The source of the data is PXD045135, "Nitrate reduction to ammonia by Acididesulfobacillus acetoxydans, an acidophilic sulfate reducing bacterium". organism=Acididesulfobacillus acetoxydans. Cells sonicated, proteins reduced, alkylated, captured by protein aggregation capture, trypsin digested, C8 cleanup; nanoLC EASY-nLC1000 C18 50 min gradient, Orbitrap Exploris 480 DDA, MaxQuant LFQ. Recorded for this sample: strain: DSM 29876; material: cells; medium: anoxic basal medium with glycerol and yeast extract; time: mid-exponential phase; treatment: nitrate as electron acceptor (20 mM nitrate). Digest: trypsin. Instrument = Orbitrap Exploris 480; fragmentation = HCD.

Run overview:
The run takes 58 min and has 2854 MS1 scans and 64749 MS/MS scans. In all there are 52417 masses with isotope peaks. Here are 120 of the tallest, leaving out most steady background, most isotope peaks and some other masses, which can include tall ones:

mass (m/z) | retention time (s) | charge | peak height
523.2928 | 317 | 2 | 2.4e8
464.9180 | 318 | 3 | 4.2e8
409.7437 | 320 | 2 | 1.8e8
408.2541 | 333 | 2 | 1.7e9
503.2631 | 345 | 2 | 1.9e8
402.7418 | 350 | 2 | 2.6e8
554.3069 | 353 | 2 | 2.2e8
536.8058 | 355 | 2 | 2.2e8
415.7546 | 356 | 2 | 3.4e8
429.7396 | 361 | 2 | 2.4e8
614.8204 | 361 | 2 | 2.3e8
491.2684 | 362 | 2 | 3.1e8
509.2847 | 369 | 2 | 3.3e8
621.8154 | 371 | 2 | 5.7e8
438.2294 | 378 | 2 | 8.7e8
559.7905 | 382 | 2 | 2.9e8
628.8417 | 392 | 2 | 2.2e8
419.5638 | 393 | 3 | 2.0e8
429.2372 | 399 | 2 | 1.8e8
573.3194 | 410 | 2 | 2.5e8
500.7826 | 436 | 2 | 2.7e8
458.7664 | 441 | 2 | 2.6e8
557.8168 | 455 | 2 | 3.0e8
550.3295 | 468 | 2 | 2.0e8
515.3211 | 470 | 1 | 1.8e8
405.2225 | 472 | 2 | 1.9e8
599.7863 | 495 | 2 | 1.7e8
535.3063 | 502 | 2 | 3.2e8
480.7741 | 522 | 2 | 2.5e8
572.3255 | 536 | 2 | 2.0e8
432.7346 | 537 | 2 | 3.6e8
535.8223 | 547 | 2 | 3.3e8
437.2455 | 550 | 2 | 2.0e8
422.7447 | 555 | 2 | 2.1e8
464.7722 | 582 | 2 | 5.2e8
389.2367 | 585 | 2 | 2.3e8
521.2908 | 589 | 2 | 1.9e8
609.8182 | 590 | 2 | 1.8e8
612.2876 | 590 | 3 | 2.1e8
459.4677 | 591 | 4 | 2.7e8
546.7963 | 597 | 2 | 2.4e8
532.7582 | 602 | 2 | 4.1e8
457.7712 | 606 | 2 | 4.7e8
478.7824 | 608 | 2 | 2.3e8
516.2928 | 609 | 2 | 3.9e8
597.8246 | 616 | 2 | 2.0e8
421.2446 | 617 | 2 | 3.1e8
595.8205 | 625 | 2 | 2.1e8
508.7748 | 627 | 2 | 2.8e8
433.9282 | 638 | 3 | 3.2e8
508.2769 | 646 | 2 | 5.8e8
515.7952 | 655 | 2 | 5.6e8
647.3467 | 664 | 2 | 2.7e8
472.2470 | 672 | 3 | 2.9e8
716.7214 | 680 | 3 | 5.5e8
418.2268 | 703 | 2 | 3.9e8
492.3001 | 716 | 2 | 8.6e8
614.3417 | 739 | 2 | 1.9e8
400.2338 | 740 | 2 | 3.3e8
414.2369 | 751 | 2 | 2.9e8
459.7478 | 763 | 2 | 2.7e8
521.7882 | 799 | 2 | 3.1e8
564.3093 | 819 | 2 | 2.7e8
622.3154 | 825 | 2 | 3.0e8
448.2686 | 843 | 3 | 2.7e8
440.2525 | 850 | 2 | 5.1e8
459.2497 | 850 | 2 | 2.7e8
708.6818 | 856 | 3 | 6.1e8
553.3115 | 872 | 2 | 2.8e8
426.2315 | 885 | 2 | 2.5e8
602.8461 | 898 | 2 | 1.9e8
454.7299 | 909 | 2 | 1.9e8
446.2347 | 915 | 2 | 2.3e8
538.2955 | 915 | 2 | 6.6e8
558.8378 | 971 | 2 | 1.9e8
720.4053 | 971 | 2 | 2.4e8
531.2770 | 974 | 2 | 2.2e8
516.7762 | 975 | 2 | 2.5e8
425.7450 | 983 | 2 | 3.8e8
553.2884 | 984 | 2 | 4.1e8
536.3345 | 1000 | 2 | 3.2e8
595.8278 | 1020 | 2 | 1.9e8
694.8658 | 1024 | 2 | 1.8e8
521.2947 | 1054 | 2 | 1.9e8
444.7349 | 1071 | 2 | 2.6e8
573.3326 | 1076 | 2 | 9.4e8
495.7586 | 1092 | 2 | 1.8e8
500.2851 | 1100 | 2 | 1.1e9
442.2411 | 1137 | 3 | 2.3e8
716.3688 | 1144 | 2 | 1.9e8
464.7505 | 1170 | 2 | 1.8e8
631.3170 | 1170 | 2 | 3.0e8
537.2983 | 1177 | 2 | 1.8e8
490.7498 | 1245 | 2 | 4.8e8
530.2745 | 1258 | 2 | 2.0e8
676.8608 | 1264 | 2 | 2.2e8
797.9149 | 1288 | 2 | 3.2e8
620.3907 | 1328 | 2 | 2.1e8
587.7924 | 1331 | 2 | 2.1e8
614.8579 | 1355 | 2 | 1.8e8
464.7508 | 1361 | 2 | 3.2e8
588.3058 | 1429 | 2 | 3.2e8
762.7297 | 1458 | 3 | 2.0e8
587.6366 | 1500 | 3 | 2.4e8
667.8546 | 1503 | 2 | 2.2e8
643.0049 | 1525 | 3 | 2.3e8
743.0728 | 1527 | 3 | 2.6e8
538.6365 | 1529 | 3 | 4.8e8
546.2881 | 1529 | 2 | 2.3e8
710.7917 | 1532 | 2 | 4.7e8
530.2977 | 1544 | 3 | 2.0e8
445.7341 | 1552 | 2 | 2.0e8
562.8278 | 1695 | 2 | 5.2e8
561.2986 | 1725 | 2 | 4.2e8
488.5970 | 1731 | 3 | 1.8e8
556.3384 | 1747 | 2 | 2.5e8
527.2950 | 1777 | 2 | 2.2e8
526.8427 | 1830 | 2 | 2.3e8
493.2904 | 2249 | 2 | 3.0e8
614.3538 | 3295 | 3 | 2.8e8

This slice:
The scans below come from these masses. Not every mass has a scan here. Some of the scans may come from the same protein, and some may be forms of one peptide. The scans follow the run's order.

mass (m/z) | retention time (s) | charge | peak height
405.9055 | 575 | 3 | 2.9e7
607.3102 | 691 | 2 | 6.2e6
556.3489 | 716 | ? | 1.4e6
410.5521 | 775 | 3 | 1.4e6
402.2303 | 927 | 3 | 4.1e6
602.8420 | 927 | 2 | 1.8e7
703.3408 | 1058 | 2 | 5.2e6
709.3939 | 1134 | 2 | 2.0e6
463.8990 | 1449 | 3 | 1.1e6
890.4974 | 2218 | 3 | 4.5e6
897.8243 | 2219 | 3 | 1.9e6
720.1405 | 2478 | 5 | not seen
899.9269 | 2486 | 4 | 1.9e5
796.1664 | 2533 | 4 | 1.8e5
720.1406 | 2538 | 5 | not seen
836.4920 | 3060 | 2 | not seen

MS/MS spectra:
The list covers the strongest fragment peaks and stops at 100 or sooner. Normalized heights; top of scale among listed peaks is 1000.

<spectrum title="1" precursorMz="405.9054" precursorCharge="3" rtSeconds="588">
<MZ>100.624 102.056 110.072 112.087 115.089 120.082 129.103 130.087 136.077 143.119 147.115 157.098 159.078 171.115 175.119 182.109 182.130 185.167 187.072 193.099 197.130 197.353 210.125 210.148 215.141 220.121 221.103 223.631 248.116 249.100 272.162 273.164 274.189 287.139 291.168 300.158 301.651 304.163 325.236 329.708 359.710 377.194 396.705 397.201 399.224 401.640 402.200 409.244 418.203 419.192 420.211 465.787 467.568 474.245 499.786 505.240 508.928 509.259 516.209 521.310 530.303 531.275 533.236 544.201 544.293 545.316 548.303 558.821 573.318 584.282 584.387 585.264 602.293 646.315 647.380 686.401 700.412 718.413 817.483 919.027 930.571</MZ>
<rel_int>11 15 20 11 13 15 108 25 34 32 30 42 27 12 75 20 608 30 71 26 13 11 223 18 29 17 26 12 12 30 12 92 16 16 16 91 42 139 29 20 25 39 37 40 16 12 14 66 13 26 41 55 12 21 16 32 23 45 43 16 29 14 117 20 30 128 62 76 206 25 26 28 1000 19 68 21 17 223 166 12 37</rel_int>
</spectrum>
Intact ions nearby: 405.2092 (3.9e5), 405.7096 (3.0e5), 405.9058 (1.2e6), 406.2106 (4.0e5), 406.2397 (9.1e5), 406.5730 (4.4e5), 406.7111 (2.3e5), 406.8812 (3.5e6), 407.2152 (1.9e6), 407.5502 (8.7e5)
Suggested sequence: VGEIVAVKEGSK (0.99)
Fragment assignments: 147.12 is y1, 291.17 is y3, 420.21 is y4, 548.30 is y5, 647.38 is y6, 718.41 is y7, 359.71 is y7^2+, 817.48 is y8, 409.24 is y8^2+, 930.57 is y9, 465.79 is y9^2+, 530.30 is y10^2+, 558.82 is y11^2+, 157.10 is b2, 399.22 is b4, 130.09 is y1-17, 402.20 is y4-18, 531.28 is y5-17, 700.41 is y7-18, 521.31 is y10-18^2+, 129.10 is a2, 300.16 is int(GEI), 102.06 is imm. E
Likely interfering peptide: GYRPVINDER, 3+, precursor 406.88. Ions: 175.12 is y1, 304.16 is y2, 377.19 is b3, 419.19 is y3, 474.25 is b4, 533.24 is y4, 573.32 is b5, 646.32 is y5, 686.40 is b6

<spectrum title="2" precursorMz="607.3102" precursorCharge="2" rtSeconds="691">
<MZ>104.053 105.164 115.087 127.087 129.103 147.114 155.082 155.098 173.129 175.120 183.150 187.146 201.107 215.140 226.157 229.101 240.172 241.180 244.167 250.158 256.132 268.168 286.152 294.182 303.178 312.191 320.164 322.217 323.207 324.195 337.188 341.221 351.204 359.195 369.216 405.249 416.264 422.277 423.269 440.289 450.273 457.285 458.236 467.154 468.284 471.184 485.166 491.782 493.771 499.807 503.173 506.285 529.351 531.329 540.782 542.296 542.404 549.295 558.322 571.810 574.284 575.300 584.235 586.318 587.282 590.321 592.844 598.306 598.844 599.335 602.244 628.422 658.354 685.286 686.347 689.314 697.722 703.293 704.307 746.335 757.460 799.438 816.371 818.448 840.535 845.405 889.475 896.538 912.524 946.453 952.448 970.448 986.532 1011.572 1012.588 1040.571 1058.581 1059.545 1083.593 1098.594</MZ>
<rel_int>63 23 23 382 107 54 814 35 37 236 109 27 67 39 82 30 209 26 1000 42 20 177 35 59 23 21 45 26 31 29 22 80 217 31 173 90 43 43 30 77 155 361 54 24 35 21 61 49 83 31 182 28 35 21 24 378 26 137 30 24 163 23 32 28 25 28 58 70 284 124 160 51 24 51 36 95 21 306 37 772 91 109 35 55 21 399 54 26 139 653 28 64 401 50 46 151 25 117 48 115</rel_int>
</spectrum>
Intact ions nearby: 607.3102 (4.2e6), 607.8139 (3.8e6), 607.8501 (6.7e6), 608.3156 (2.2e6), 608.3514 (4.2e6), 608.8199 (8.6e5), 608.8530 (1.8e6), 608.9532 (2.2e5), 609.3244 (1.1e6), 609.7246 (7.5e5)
Suggested sequence: GPITVGDGSADPK (0.99)
Fragment assignments: 147.11 is y1, 244.17 is y2, 359.20 is y3, 574.28 is y6, 689.31 is y7, 746.34 is y8, 845.41 is y9, 946.45 is y10, 1059.55 is y11, 155.08 is b2, 268.17 is b3, 369.22 is b4, 468.28 is b5, 970.45 is b11, 129.10 is y1-18, 226.16 is y2-18, 250.16 is b3-18, 351.20 is b4-18, 450.27 is b5-18, 952.45 is b11-18, 127.09 is a2, 240.17 is a3, 341.22 is a4, 440.29 is a5, 598.31 is precursor-18^2+, 187.15 is int(IT-28), 215.14 is int(IT), 294.18 is int(PIT-18), 312.19 is int(PIT)
Likely interfering peptide: VSDREVILQR, 2+, precursor 607.85. Ions: 175.12 is y1, 303.18 is y2, 416.26 is y3, 458.24 is b4, 529.35 is y4, 587.28 is b5, 628.42 is y5, 686.35 is b6, 757.46 is y6, 799.44 is b7, 912.52 is b8

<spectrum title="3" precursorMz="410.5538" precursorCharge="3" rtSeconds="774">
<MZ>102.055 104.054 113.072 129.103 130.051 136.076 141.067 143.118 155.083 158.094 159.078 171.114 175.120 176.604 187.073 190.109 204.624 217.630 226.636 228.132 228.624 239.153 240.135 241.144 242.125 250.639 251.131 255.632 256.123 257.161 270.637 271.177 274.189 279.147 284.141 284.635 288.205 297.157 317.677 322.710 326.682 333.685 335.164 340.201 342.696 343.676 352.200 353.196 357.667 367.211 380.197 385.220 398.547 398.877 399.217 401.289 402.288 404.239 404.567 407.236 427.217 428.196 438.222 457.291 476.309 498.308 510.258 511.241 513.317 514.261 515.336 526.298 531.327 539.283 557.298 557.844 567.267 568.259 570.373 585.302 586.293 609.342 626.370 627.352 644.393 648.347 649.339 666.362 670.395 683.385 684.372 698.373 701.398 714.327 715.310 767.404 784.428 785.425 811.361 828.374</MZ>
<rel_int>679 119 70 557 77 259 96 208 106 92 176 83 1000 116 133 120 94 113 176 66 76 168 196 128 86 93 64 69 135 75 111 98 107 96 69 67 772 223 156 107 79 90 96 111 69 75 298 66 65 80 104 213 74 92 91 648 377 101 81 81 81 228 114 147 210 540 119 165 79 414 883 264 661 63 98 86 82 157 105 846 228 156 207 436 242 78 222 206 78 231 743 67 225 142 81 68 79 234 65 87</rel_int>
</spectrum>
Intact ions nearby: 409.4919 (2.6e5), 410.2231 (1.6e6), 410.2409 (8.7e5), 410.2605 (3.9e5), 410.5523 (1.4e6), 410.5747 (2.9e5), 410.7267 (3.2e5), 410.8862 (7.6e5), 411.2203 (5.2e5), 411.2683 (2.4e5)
Suggested sequence: [Gln->pyro-Glu]-QKGMTGENLLR (0.90)
Fragment assignments: 175.12 is y1, 288.21 is y2, 401.29 is y3, 515.34 is y4, 701.40 is y6, 240.14 is b2, 297.16 is b3, 428.20 is b4, 715.31 is b7, 158.09 is y1-17, 271.18 is y2-17, 498.31 is y4-17, 626.37 is y5-18, 627.35 is y5-17, 683.39 is y6-18, 684.37 is y6-17, 784.43 is y7-18, 785.43 is y7-17, 279.15 is b3-18, 511.24 is b5-18, 256.12 is b5-18^2+, 568.26 is b6-18, 284.64 is b6-18^2+, 102.06 is imm. E, 104.05 is imm. M
Likely interfering peptide: RLDEALEKVR, 3+, precursor 410.24. Ions: 274.19 is y2, 385.22 is b3, 402.29 is y3, 531.33 is y4, 585.30 is b5

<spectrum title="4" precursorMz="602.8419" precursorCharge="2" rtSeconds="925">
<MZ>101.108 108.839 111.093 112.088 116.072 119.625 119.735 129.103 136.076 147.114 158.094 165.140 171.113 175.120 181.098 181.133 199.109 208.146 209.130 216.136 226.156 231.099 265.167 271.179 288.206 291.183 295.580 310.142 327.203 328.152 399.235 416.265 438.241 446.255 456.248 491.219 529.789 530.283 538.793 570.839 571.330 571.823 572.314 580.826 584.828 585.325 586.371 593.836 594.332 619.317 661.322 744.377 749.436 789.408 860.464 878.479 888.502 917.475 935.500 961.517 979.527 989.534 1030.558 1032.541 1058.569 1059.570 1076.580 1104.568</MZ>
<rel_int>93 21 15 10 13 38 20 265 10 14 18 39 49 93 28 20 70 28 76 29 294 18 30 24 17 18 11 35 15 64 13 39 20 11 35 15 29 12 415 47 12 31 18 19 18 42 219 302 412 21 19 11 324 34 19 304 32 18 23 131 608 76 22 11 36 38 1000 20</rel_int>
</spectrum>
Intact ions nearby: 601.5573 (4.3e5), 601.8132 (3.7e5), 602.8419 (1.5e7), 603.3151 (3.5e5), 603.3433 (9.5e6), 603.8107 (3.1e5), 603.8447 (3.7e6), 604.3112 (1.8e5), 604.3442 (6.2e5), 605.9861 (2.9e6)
Suggested sequence: KPTEYGIQLR (0.99)
Fragment assignments: 175.12 is y1, 288.21 is y2, 416.27 is y3, 586.37 is y5, 749.44 is y6, 878.48 is y7, 979.53 is y8, 1076.58 is y9, 538.79 is y9^2+, 226.16 is b2, 327.20 is b3, 456.25 is b4, 619.32 is b5, 917.48 is b8, 1030.56 is b9, 158.09 is y1-17, 271.18 is y2-17, 399.24 is y3-17, 860.46 is y7-18, 961.52 is y8-18, 1058.57 is y9-18, 529.79 is y9-18^2+, 530.28 is y9-17^2+, 208.15 is b2-18, 209.13 is b2-17, 438.24 is b4-18, 101.11 is a1, 593.84 is precursor-18^2+, 594.33 is precursor-17^2+, 171.11 is int(GI), 181.10 is int(PT-18), 199.11 is int(PT), 231.10 is int(TE), 310.14 is int(PTE-18), 328.15 is int(PTE), 491.22 is int(PTEY), 661.32 is int(PTEYGI), 112.09 is imm. R-17, 136.08 is imm. Y, 1059.57 is y9-18 iso1

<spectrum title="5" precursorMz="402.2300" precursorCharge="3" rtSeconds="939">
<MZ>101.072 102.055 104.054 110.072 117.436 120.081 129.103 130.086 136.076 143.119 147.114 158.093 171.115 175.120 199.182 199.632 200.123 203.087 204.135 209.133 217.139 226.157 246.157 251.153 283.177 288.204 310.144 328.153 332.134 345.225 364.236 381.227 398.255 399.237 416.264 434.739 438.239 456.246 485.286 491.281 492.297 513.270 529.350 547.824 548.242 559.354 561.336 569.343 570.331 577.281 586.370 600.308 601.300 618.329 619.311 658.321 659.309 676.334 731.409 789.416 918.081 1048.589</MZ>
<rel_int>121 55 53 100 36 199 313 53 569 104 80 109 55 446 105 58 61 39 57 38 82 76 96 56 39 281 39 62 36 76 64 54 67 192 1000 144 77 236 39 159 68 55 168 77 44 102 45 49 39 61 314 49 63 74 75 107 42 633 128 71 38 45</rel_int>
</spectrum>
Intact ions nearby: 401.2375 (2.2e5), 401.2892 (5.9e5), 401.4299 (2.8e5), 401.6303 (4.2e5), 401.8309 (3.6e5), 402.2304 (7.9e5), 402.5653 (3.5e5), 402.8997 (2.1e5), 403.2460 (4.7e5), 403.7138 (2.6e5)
The same neutral mass as scan 4, in a different charge state and at about the same time. Recurring here: that scan's b2, b4, b5, y1, y2, y3 and y5.
Suggested sequence: KPTEYGIQLR (0.99)
Fragment assignments: 175.12 is y1, 288.20 is y2, 416.26 is y3, 529.35 is y4, 586.37 is y5, 226.16 is b2, 456.25 is b4, 619.31 is b5, 676.33 is b6, 789.42 is b7, 158.09 is y1-17, 398.26 is y3-18, 399.24 is y3-17, 200.12 is y3-17^2+, 569.34 is y5-17, 438.24 is b4-18, 601.30 is b5-18, 658.32 is b6-18, 659.31 is b6-17, 143.12 is int(GI-28), 171.12 is int(GI), 328.15 is int(PTE), 101.07 is imm. Q, 102.06 is imm. E, 136.08 is imm. Y

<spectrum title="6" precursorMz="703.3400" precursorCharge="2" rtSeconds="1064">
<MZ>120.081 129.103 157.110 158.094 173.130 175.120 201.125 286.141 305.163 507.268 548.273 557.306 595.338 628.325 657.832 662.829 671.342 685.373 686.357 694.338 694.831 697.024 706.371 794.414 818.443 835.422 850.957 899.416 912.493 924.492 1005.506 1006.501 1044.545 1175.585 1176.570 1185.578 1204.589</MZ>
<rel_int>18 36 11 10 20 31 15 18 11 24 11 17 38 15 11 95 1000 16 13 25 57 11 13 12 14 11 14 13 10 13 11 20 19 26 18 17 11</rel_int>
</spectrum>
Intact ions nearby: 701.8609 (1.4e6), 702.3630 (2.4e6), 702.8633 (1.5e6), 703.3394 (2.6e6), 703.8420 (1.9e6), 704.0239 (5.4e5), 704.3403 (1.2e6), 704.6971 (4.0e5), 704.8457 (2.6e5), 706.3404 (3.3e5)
Suggested sequence: RFYGVM[Oxidation]EGQFR (0.60)
Fragment assignments: 175.12 is y1, 507.27 is y4, 899.42 is b7, 157.11 is y1-18, 158.09 is y1-17, 305.16 is y2-17, 706.37 is b6-64, 671.34 is precursor-64^2+, 694.34 is precursor-18^2+, 694.83 is precursor-17^2+, 120.08 is imm. F

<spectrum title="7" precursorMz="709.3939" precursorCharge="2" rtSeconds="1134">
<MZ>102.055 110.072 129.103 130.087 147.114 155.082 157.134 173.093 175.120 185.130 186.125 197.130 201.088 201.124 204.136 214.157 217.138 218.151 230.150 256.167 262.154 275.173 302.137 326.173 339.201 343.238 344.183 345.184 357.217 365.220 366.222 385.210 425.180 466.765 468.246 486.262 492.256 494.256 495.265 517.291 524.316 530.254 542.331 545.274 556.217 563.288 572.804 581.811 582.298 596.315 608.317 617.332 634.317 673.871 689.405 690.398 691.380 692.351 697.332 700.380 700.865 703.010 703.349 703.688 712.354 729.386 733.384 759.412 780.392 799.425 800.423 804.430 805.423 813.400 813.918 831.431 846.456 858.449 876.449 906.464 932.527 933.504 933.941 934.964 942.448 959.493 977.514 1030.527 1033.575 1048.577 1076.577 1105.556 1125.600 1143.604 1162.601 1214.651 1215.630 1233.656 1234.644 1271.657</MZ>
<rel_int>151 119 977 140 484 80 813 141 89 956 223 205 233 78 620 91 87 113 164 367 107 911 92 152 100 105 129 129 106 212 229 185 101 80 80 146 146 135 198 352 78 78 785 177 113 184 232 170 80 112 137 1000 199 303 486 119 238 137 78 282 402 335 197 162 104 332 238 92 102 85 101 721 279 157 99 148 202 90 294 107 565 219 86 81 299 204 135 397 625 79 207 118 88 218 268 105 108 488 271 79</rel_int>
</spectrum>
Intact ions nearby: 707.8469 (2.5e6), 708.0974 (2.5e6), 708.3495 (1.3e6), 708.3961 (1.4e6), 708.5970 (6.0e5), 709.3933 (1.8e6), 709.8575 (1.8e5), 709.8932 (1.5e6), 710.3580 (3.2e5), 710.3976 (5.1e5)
Suggested sequence: ALAETKDFPGIAGK (0.99)
Fragment assignments: 147.11 is y1, 204.14 is y2, 275.17 is y3, 542.33 is y6, 689.41 is y7, 804.43 is y8, 932.53 is y9, 466.77 is y9^2+, 1033.58 is y10, 517.29 is y10^2+, 581.81 is y11^2+, 1233.66 is y12, 617.33 is y12^2+, 673.87 is y13^2+, 185.13 is b2, 256.17 is b3, 385.21 is b4, 486.26 is b5, 729.39 is b7, 876.45 is b8, 1030.53 is b10, 1143.60 is b11, 1214.65 is b12, 129.10 is y1-18, 130.09 is y1-17, 186.13 is y2-18, 572.80 is y11-18^2+, 468.25 is b5-18, 712.35 is b7-17, 858.45 is b8-18, 1125.60 is b11-18, 157.13 is a2, 357.22 is a4, 700.38 is precursor-18^2+, 155.08 is int(PG), 173.09 is int(AE-28), 201.09 is int(AE), 230.15 is int(TK), 302.14 is int(AET), 102.06 is imm. E

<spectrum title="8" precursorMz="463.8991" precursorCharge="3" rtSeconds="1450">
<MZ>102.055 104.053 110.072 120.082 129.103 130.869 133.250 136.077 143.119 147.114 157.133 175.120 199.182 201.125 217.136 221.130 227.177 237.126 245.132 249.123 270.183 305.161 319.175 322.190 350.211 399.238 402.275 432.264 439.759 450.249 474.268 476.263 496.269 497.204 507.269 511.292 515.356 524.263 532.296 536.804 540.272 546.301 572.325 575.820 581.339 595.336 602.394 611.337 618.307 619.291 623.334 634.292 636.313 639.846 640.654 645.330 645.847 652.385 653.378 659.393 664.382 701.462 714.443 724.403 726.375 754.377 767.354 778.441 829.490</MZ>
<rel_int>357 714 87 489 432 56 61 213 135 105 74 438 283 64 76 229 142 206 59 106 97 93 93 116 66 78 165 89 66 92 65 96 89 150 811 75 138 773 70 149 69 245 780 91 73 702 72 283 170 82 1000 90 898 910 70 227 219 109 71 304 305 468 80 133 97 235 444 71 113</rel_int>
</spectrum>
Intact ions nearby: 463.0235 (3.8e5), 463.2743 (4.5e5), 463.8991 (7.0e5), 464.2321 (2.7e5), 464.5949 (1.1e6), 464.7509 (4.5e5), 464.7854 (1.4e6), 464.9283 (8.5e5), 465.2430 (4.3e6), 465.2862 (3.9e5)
Suggested sequence: RFYGVMEGQFR (0.99)
Fragment assignments: 175.12 is y1, 322.19 is y2, 450.25 is y3, 507.27 is y4, 636.31 is y5, 767.35 is y6, 524.26 is b4, 623.33 is b5, 754.38 is b6, 305.16 is y2-17, 618.31 is y5-18, 619.29 is y5-17, 496.27 is a4, 595.34 is a5, 726.38 is a6, 102.06 is imm. E, 104.05 is imm. M, 120.08 is imm. F, 136.08 is imm. Y
Likely interfering peptide: VGILNLSGR, 2+, precursor 464.78. Ions: 270.18 is b3, 319.18 is y3, 546.30 is y5, 829.49 is y8

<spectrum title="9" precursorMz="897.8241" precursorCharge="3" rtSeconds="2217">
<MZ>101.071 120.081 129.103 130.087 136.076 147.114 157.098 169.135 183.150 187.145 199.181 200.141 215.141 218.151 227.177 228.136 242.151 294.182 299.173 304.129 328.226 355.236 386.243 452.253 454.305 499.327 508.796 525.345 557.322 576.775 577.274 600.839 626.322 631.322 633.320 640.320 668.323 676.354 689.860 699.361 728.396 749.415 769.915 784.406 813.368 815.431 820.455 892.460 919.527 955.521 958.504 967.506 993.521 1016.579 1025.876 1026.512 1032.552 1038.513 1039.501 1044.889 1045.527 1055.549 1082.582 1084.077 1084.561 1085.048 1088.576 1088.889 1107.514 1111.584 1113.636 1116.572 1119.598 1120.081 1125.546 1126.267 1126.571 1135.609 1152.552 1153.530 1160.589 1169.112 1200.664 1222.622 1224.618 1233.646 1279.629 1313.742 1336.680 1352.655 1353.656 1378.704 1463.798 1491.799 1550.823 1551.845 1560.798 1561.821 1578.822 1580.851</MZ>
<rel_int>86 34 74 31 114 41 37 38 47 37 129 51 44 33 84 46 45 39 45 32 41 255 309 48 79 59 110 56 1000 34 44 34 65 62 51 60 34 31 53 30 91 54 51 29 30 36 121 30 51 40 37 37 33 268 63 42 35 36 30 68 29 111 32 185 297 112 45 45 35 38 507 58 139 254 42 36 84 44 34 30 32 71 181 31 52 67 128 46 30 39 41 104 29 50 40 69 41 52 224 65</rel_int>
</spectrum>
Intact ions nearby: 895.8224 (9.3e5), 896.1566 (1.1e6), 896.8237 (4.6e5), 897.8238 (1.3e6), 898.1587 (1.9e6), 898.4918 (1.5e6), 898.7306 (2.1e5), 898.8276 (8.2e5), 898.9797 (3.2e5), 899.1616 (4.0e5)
Suggested sequence: LIQVAGPAGEGTYVLSPPVASYLPAAK + a sodium ion in place of a proton (+21.982 Da) (site open) (0.90)
Fragment assignments: 147.11 is y1, 218.15 is y2, 386.24 is y4, 499.33 is y5, 749.42 is y7, 820.46 is y8, 919.53 is y9, 1016.58 is y10, 508.80 is y10^2+, 1113.64 is y11, 557.32 is y11^2+, 1200.66 is y12, 600.84 is y12^2+, 1313.74 is y13, 1055.55 is y21^2+, 1084.08 is y22^2+, 1119.60 is y23^2+, 1169.11 is y24^2+, 227.18 is b2, 355.24 is b3, 454.31 is b4, 525.35 is b5, 958.50 is b10, 1116.57 is b12, 1279.63 is b13, 1378.70 is b14, 1491.80 is b15, 1578.82 is b16, 129.10 is y1-18, 130.09 is y1-17, 200.14 is y2-18, 1160.59 is y24-17^2+, 1224.62 is y25-17^2+, 1560.80 is b16-18, 199.18 is a2, 1088.58 is a12, 1463.80 is a15, 1550.82 is a16, 228.14 is int(QV), 242.15 is int(IQ), 294.18 is int(PPV), 299.17 is int(QVA), 452.25 is int(PPVAS), 101.07 is imm. Q, 136.08 is imm. Y

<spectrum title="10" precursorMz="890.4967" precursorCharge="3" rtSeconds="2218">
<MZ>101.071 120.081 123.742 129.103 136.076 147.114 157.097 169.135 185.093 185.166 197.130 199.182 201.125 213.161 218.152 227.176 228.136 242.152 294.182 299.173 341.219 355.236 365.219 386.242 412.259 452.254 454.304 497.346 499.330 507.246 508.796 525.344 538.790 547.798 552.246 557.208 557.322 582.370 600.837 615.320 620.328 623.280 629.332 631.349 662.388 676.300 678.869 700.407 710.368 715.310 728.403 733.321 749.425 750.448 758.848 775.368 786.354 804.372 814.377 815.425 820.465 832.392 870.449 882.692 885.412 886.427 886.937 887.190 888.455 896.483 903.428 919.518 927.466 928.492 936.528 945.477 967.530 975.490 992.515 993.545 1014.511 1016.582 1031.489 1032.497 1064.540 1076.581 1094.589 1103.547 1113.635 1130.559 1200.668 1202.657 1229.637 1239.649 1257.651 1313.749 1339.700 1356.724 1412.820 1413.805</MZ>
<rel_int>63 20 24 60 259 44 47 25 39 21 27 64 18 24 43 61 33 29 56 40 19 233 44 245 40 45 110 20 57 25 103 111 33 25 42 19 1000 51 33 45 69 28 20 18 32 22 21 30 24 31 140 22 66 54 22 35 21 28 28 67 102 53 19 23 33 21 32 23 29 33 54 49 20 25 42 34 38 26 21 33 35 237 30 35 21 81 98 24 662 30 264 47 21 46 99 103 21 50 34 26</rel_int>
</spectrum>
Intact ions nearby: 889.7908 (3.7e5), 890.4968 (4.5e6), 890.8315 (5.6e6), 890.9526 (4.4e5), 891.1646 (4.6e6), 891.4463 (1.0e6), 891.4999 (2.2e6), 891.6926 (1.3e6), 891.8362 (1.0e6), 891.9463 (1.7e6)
Against scan 9, this peptide measures about 21.98 Da lighter. Recurring here: that scan's y9, y10, y10^2+, y11, y11^2+, y12, y12^2+ and y13. Shifted by that mass: scan 9's b10 to 936.53, b12 to 1094.59, b13 to 1257.65, b14 to 1356.72.
Suggested sequence: LIQVAGPAGEGTYVLSPPVASYLPAAK (0.99)
Fragment assignments: 147.11 is y1, 218.15 is y2, 386.24 is y4, 499.33 is y5, 662.39 is y6, 749.43 is y7, 820.47 is y8, 919.52 is y9, 1016.58 is y10, 508.80 is y10^2+, 1113.64 is y11, 557.32 is y11^2+, 1200.67 is y12, 600.84 is y12^2+, 1313.75 is y13, 1412.82 is y14, 227.18 is b2, 355.24 is b3, 454.30 is b4, 525.34 is b5, 582.37 is b6, 750.45 is b8, 936.53 is b10, 993.55 is b11, 1094.59 is b12, 1257.65 is b13, 1356.72 is b14, 129.10 is y1-18, 201.13 is y2-17, 1076.58 is b12-18, 1239.65 is b13-18, 1339.70 is b14-17, 199.18 is a2, 497.35 is a5, 157.10 is int(SP-28), 169.14 is int(PV-28), 185.09 is int(SP), 185.17 is int(VL-28), 197.13 is int(PV), 213.16 is int(VL), 228.14 is int(QV), 242.15 is int(IQ), 294.18 is int(PPV), 299.17 is int(QVA), 341.22 is int(IQV), 365.22 is int(PPVA), 412.26 is int(IQVA), 452.25 is int(PPVAS), 615.32 is int(PPVASY), 631.35 is int(PVASYL), 101.07 is imm. Q, 136.08 is imm. Y

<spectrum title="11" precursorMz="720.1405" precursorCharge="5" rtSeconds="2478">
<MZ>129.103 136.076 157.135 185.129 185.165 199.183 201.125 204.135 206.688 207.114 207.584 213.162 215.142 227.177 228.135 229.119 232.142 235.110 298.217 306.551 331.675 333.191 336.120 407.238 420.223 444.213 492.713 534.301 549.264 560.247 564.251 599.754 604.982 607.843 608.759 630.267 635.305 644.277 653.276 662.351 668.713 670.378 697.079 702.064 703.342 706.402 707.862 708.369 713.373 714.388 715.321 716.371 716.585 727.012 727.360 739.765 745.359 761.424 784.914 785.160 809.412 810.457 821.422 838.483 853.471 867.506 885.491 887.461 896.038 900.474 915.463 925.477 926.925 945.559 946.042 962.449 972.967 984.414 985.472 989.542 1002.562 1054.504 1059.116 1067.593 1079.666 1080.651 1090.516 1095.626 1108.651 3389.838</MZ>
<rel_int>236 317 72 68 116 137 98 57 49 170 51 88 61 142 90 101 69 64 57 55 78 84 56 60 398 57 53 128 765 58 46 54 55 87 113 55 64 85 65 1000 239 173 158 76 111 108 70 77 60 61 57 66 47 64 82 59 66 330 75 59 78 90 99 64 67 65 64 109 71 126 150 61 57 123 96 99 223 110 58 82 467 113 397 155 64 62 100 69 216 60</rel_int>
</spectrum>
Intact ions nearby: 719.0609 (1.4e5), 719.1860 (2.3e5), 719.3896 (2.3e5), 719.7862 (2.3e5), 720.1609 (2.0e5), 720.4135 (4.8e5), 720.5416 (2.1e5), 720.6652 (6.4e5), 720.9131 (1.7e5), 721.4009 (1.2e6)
Suggested sequence: AQYHQSPGDYSALAYDGMNLMAHALKQAGSTDGK (0.90)
Fragment assignments: 204.14 is y2, 635.31 is y7, 707.86 is y14^2+, 821.42 is y16^2+, 915.46 is y18^2+, 972.97 is y19^2+, 1054.50 is y20^2+, 703.34 is y20^3+, 727.01 is y21^3+, 715.32 is b6, 984.41 is b9, 492.71 is b9^2+, 653.28 is b12^2+, 129.10 is y1-18, 745.36 is y8-18, 608.76 is b11-18^2+, 644.28 is b12-18^2+, 136.08 is imm. Y, 708.37 is y14^2+ iso1
Likely interfering peptide: ILAEKDPAKLPWKELGVDIVIESTGR, 4+, precursor 720.16. Ions: 227.18 is b2, 232.14 is y2, 333.19 is y3, 420.22 is y4, 549.26 is y5, 662.35 is y6, 670.38 is b6

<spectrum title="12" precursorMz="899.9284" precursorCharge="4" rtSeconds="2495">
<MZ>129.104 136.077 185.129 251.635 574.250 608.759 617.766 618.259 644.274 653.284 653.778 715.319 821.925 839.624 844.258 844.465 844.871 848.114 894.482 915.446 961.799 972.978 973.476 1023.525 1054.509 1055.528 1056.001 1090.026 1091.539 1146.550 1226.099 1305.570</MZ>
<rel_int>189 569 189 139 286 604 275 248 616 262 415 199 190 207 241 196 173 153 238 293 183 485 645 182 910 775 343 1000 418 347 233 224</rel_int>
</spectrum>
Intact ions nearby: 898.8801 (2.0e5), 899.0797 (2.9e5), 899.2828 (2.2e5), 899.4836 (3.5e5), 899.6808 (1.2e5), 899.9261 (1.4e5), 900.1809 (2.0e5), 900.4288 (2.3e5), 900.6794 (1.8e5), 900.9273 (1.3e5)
The same neutral mass as scan 11, at another charge and at about the same time. Shared peaks include that scan's b6, b12^2+, y19^2+ and y20^2+.
Suggested sequence: AQYHQSPGDYSALAYDGMNLMAHALKQAGSTDGK (0.60)
Fragment assignments: 972.98 is y19^2+, 1054.51 is y20^2+, 1090.03 is y21^2+, 715.32 is b6, 574.25 is b10^2+, 617.77 is b11^2+, 1305.57 is b12, 653.28 is b12^2+, 129.10 is y1-18, 608.76 is b11-18^2+, 644.27 is b12-18^2+, 185.13 is int(AL), 136.08 is imm. Y, 973.48 is y19^2+ iso1

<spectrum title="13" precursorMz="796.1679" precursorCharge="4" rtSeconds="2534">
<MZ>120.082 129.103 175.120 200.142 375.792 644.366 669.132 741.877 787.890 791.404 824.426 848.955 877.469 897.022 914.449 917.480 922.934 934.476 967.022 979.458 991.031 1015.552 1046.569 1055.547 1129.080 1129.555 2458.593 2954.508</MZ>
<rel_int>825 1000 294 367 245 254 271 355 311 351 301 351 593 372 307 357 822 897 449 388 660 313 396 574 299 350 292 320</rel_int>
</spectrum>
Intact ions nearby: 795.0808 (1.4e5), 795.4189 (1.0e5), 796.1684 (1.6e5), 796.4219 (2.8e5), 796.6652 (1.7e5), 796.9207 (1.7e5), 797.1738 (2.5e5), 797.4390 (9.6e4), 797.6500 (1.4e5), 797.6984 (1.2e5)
Suggested sequence: IAKENPGNTFEINGTLEYEAQRAVELFK (0.90)
Fragment assignments: 741.88 is y12^2+, 848.96 is y14^2+, 877.47 is y15^2+, 934.48 is y16^2+, 991.03 is y17^2+, 1055.55 is y18^2+, 1129.08 is y19^2+, 824.43 is b8, 129.10 is y1-18, 120.08 is imm. F

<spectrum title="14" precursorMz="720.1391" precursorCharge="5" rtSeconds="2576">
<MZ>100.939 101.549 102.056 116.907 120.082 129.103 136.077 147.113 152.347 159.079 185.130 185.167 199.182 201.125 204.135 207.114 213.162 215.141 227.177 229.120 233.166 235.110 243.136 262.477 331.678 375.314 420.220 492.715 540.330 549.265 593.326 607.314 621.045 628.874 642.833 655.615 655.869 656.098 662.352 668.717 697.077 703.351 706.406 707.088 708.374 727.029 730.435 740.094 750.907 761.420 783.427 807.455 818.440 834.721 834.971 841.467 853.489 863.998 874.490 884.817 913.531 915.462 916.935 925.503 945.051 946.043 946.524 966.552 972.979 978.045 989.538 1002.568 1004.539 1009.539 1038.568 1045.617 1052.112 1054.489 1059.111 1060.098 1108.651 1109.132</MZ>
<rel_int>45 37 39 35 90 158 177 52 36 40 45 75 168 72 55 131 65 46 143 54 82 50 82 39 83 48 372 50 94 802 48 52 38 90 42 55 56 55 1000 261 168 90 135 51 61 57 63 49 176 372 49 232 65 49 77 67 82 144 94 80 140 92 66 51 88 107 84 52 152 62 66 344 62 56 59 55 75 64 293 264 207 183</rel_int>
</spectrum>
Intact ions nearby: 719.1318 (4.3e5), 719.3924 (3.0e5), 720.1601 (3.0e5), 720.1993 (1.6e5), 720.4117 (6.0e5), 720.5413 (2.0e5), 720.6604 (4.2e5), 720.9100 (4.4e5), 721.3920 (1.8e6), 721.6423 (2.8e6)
Same precursor as scan 11, but 2 min later. The peaks in common include that scan's b9^2+, y2, y18^2+, y19^2+ and y20^2+.
Suggested sequence: AQYHQSPGDYSALAYDGMNLMAHALKQAGSTDGK (0.60)
Fragment assignments: 147.11 is y1, 204.14 is y2, 1004.54 is y10, 915.46 is y18^2+, 972.98 is y19^2+, 1054.49 is y20^2+, 492.72 is b9^2+, 129.10 is y1-18, 136.08 is imm. Y
Likely interfering peptide: ILAEKDPAKLPWKELGVDIVIESTGR, 4+, precursor 720.16. Ions: 227.18 is b2, 420.22 is y4, 549.27 is y5, 662.35 is y6, 761.42 is y7

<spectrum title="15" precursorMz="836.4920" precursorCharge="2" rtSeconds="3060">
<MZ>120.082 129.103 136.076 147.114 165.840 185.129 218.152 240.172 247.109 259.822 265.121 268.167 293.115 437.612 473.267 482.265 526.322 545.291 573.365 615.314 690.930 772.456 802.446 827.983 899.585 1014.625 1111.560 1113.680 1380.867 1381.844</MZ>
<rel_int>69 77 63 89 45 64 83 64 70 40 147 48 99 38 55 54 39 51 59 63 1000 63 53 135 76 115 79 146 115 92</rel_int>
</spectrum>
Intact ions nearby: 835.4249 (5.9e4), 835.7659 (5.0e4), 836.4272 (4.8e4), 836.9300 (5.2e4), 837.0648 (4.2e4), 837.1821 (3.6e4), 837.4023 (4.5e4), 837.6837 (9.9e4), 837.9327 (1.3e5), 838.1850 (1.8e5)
Suggested sequence: no peptide assigned

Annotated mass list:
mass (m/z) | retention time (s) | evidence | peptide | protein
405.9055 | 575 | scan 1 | VGEIVAVKEGSK | rpsD
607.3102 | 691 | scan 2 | GPITVGDGSADPK | Leu/Ile/Val-binding protein family signature (A0A8S0XWE0)
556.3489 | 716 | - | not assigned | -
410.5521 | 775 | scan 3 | [Gln->pyro-Glu]-QKGMTGENLLR | rpsD
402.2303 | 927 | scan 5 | KPTEYGIQLR | rpsD
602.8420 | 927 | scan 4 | KPTEYGIQLR | rpsD
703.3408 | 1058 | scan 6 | RFYGVM[Oxidation]EGQFR (uncertain) | rpsD, if the peptide is right
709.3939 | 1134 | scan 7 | ALAETKDFPGIAGK | Leu/Ile/Val-binding protein family signature (A0A8S0XWE0)
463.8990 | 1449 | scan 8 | RFYGVMEGQFR | rpsD
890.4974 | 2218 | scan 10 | LIQVAGPAGEGTYVLSPPVASYLPAAK | Leu/Ile/Val-binding protein family signature (A0A8S0XWE0)
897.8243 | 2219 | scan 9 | LIQVAGPAGEGTYVLSPPVASYLPAAK, carrying a sodium ion in place of a proton (+21.982 Da) at an undetermined site | Leu/Ile/Val-binding protein family signature (A0A8S0XWE0)
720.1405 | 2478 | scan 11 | AQYHQSPGDYSALAYDGMNLMAHALKQAGSTDGK | Leu/Ile/Val-binding protein family signature (A0A8S0XWE0)
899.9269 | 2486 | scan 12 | AQYHQSPGDYSALAYDGMNLMAHALKQAGSTDGK (uncertain) | Leu/Ile/Val-binding protein family signature (A0A8S0XWE0), if the peptide is right
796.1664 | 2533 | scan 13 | IAKENPGNTFEINGTLEYEAQRAVELFK | Leu/Ile/Val-binding protein family signature (A0A8S0XWE0)
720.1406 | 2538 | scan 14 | AQYHQSPGDYSALAYDGMNLMAHALKQAGSTDGK (uncertain) | Leu/Ile/Val-binding protein family signature (A0A8S0XWE0), if the peptide is right
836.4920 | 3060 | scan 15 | not assigned | -

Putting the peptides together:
- Scans 1, 3, 4, 5 and 8: 4 peptides of Small ribosomal subunit protein uS4 (rpsD, A0A8S0XVB0). These scans cover residues 50-59, 66-76, 85-95 and 142-153 of its 209 residues. Scan 6 may belong here too.
- Scans 2, 7, 9, 10, 11 and 13: 5 peptides of Leu/Ile/Val-binding protein family signature (DEACI_1620, A0A8S0XWE0). These scans cover residues 147-174, 260-299, 307-340 and 345-358 of its 386 residues. Scans 12 and 14 may belong here too.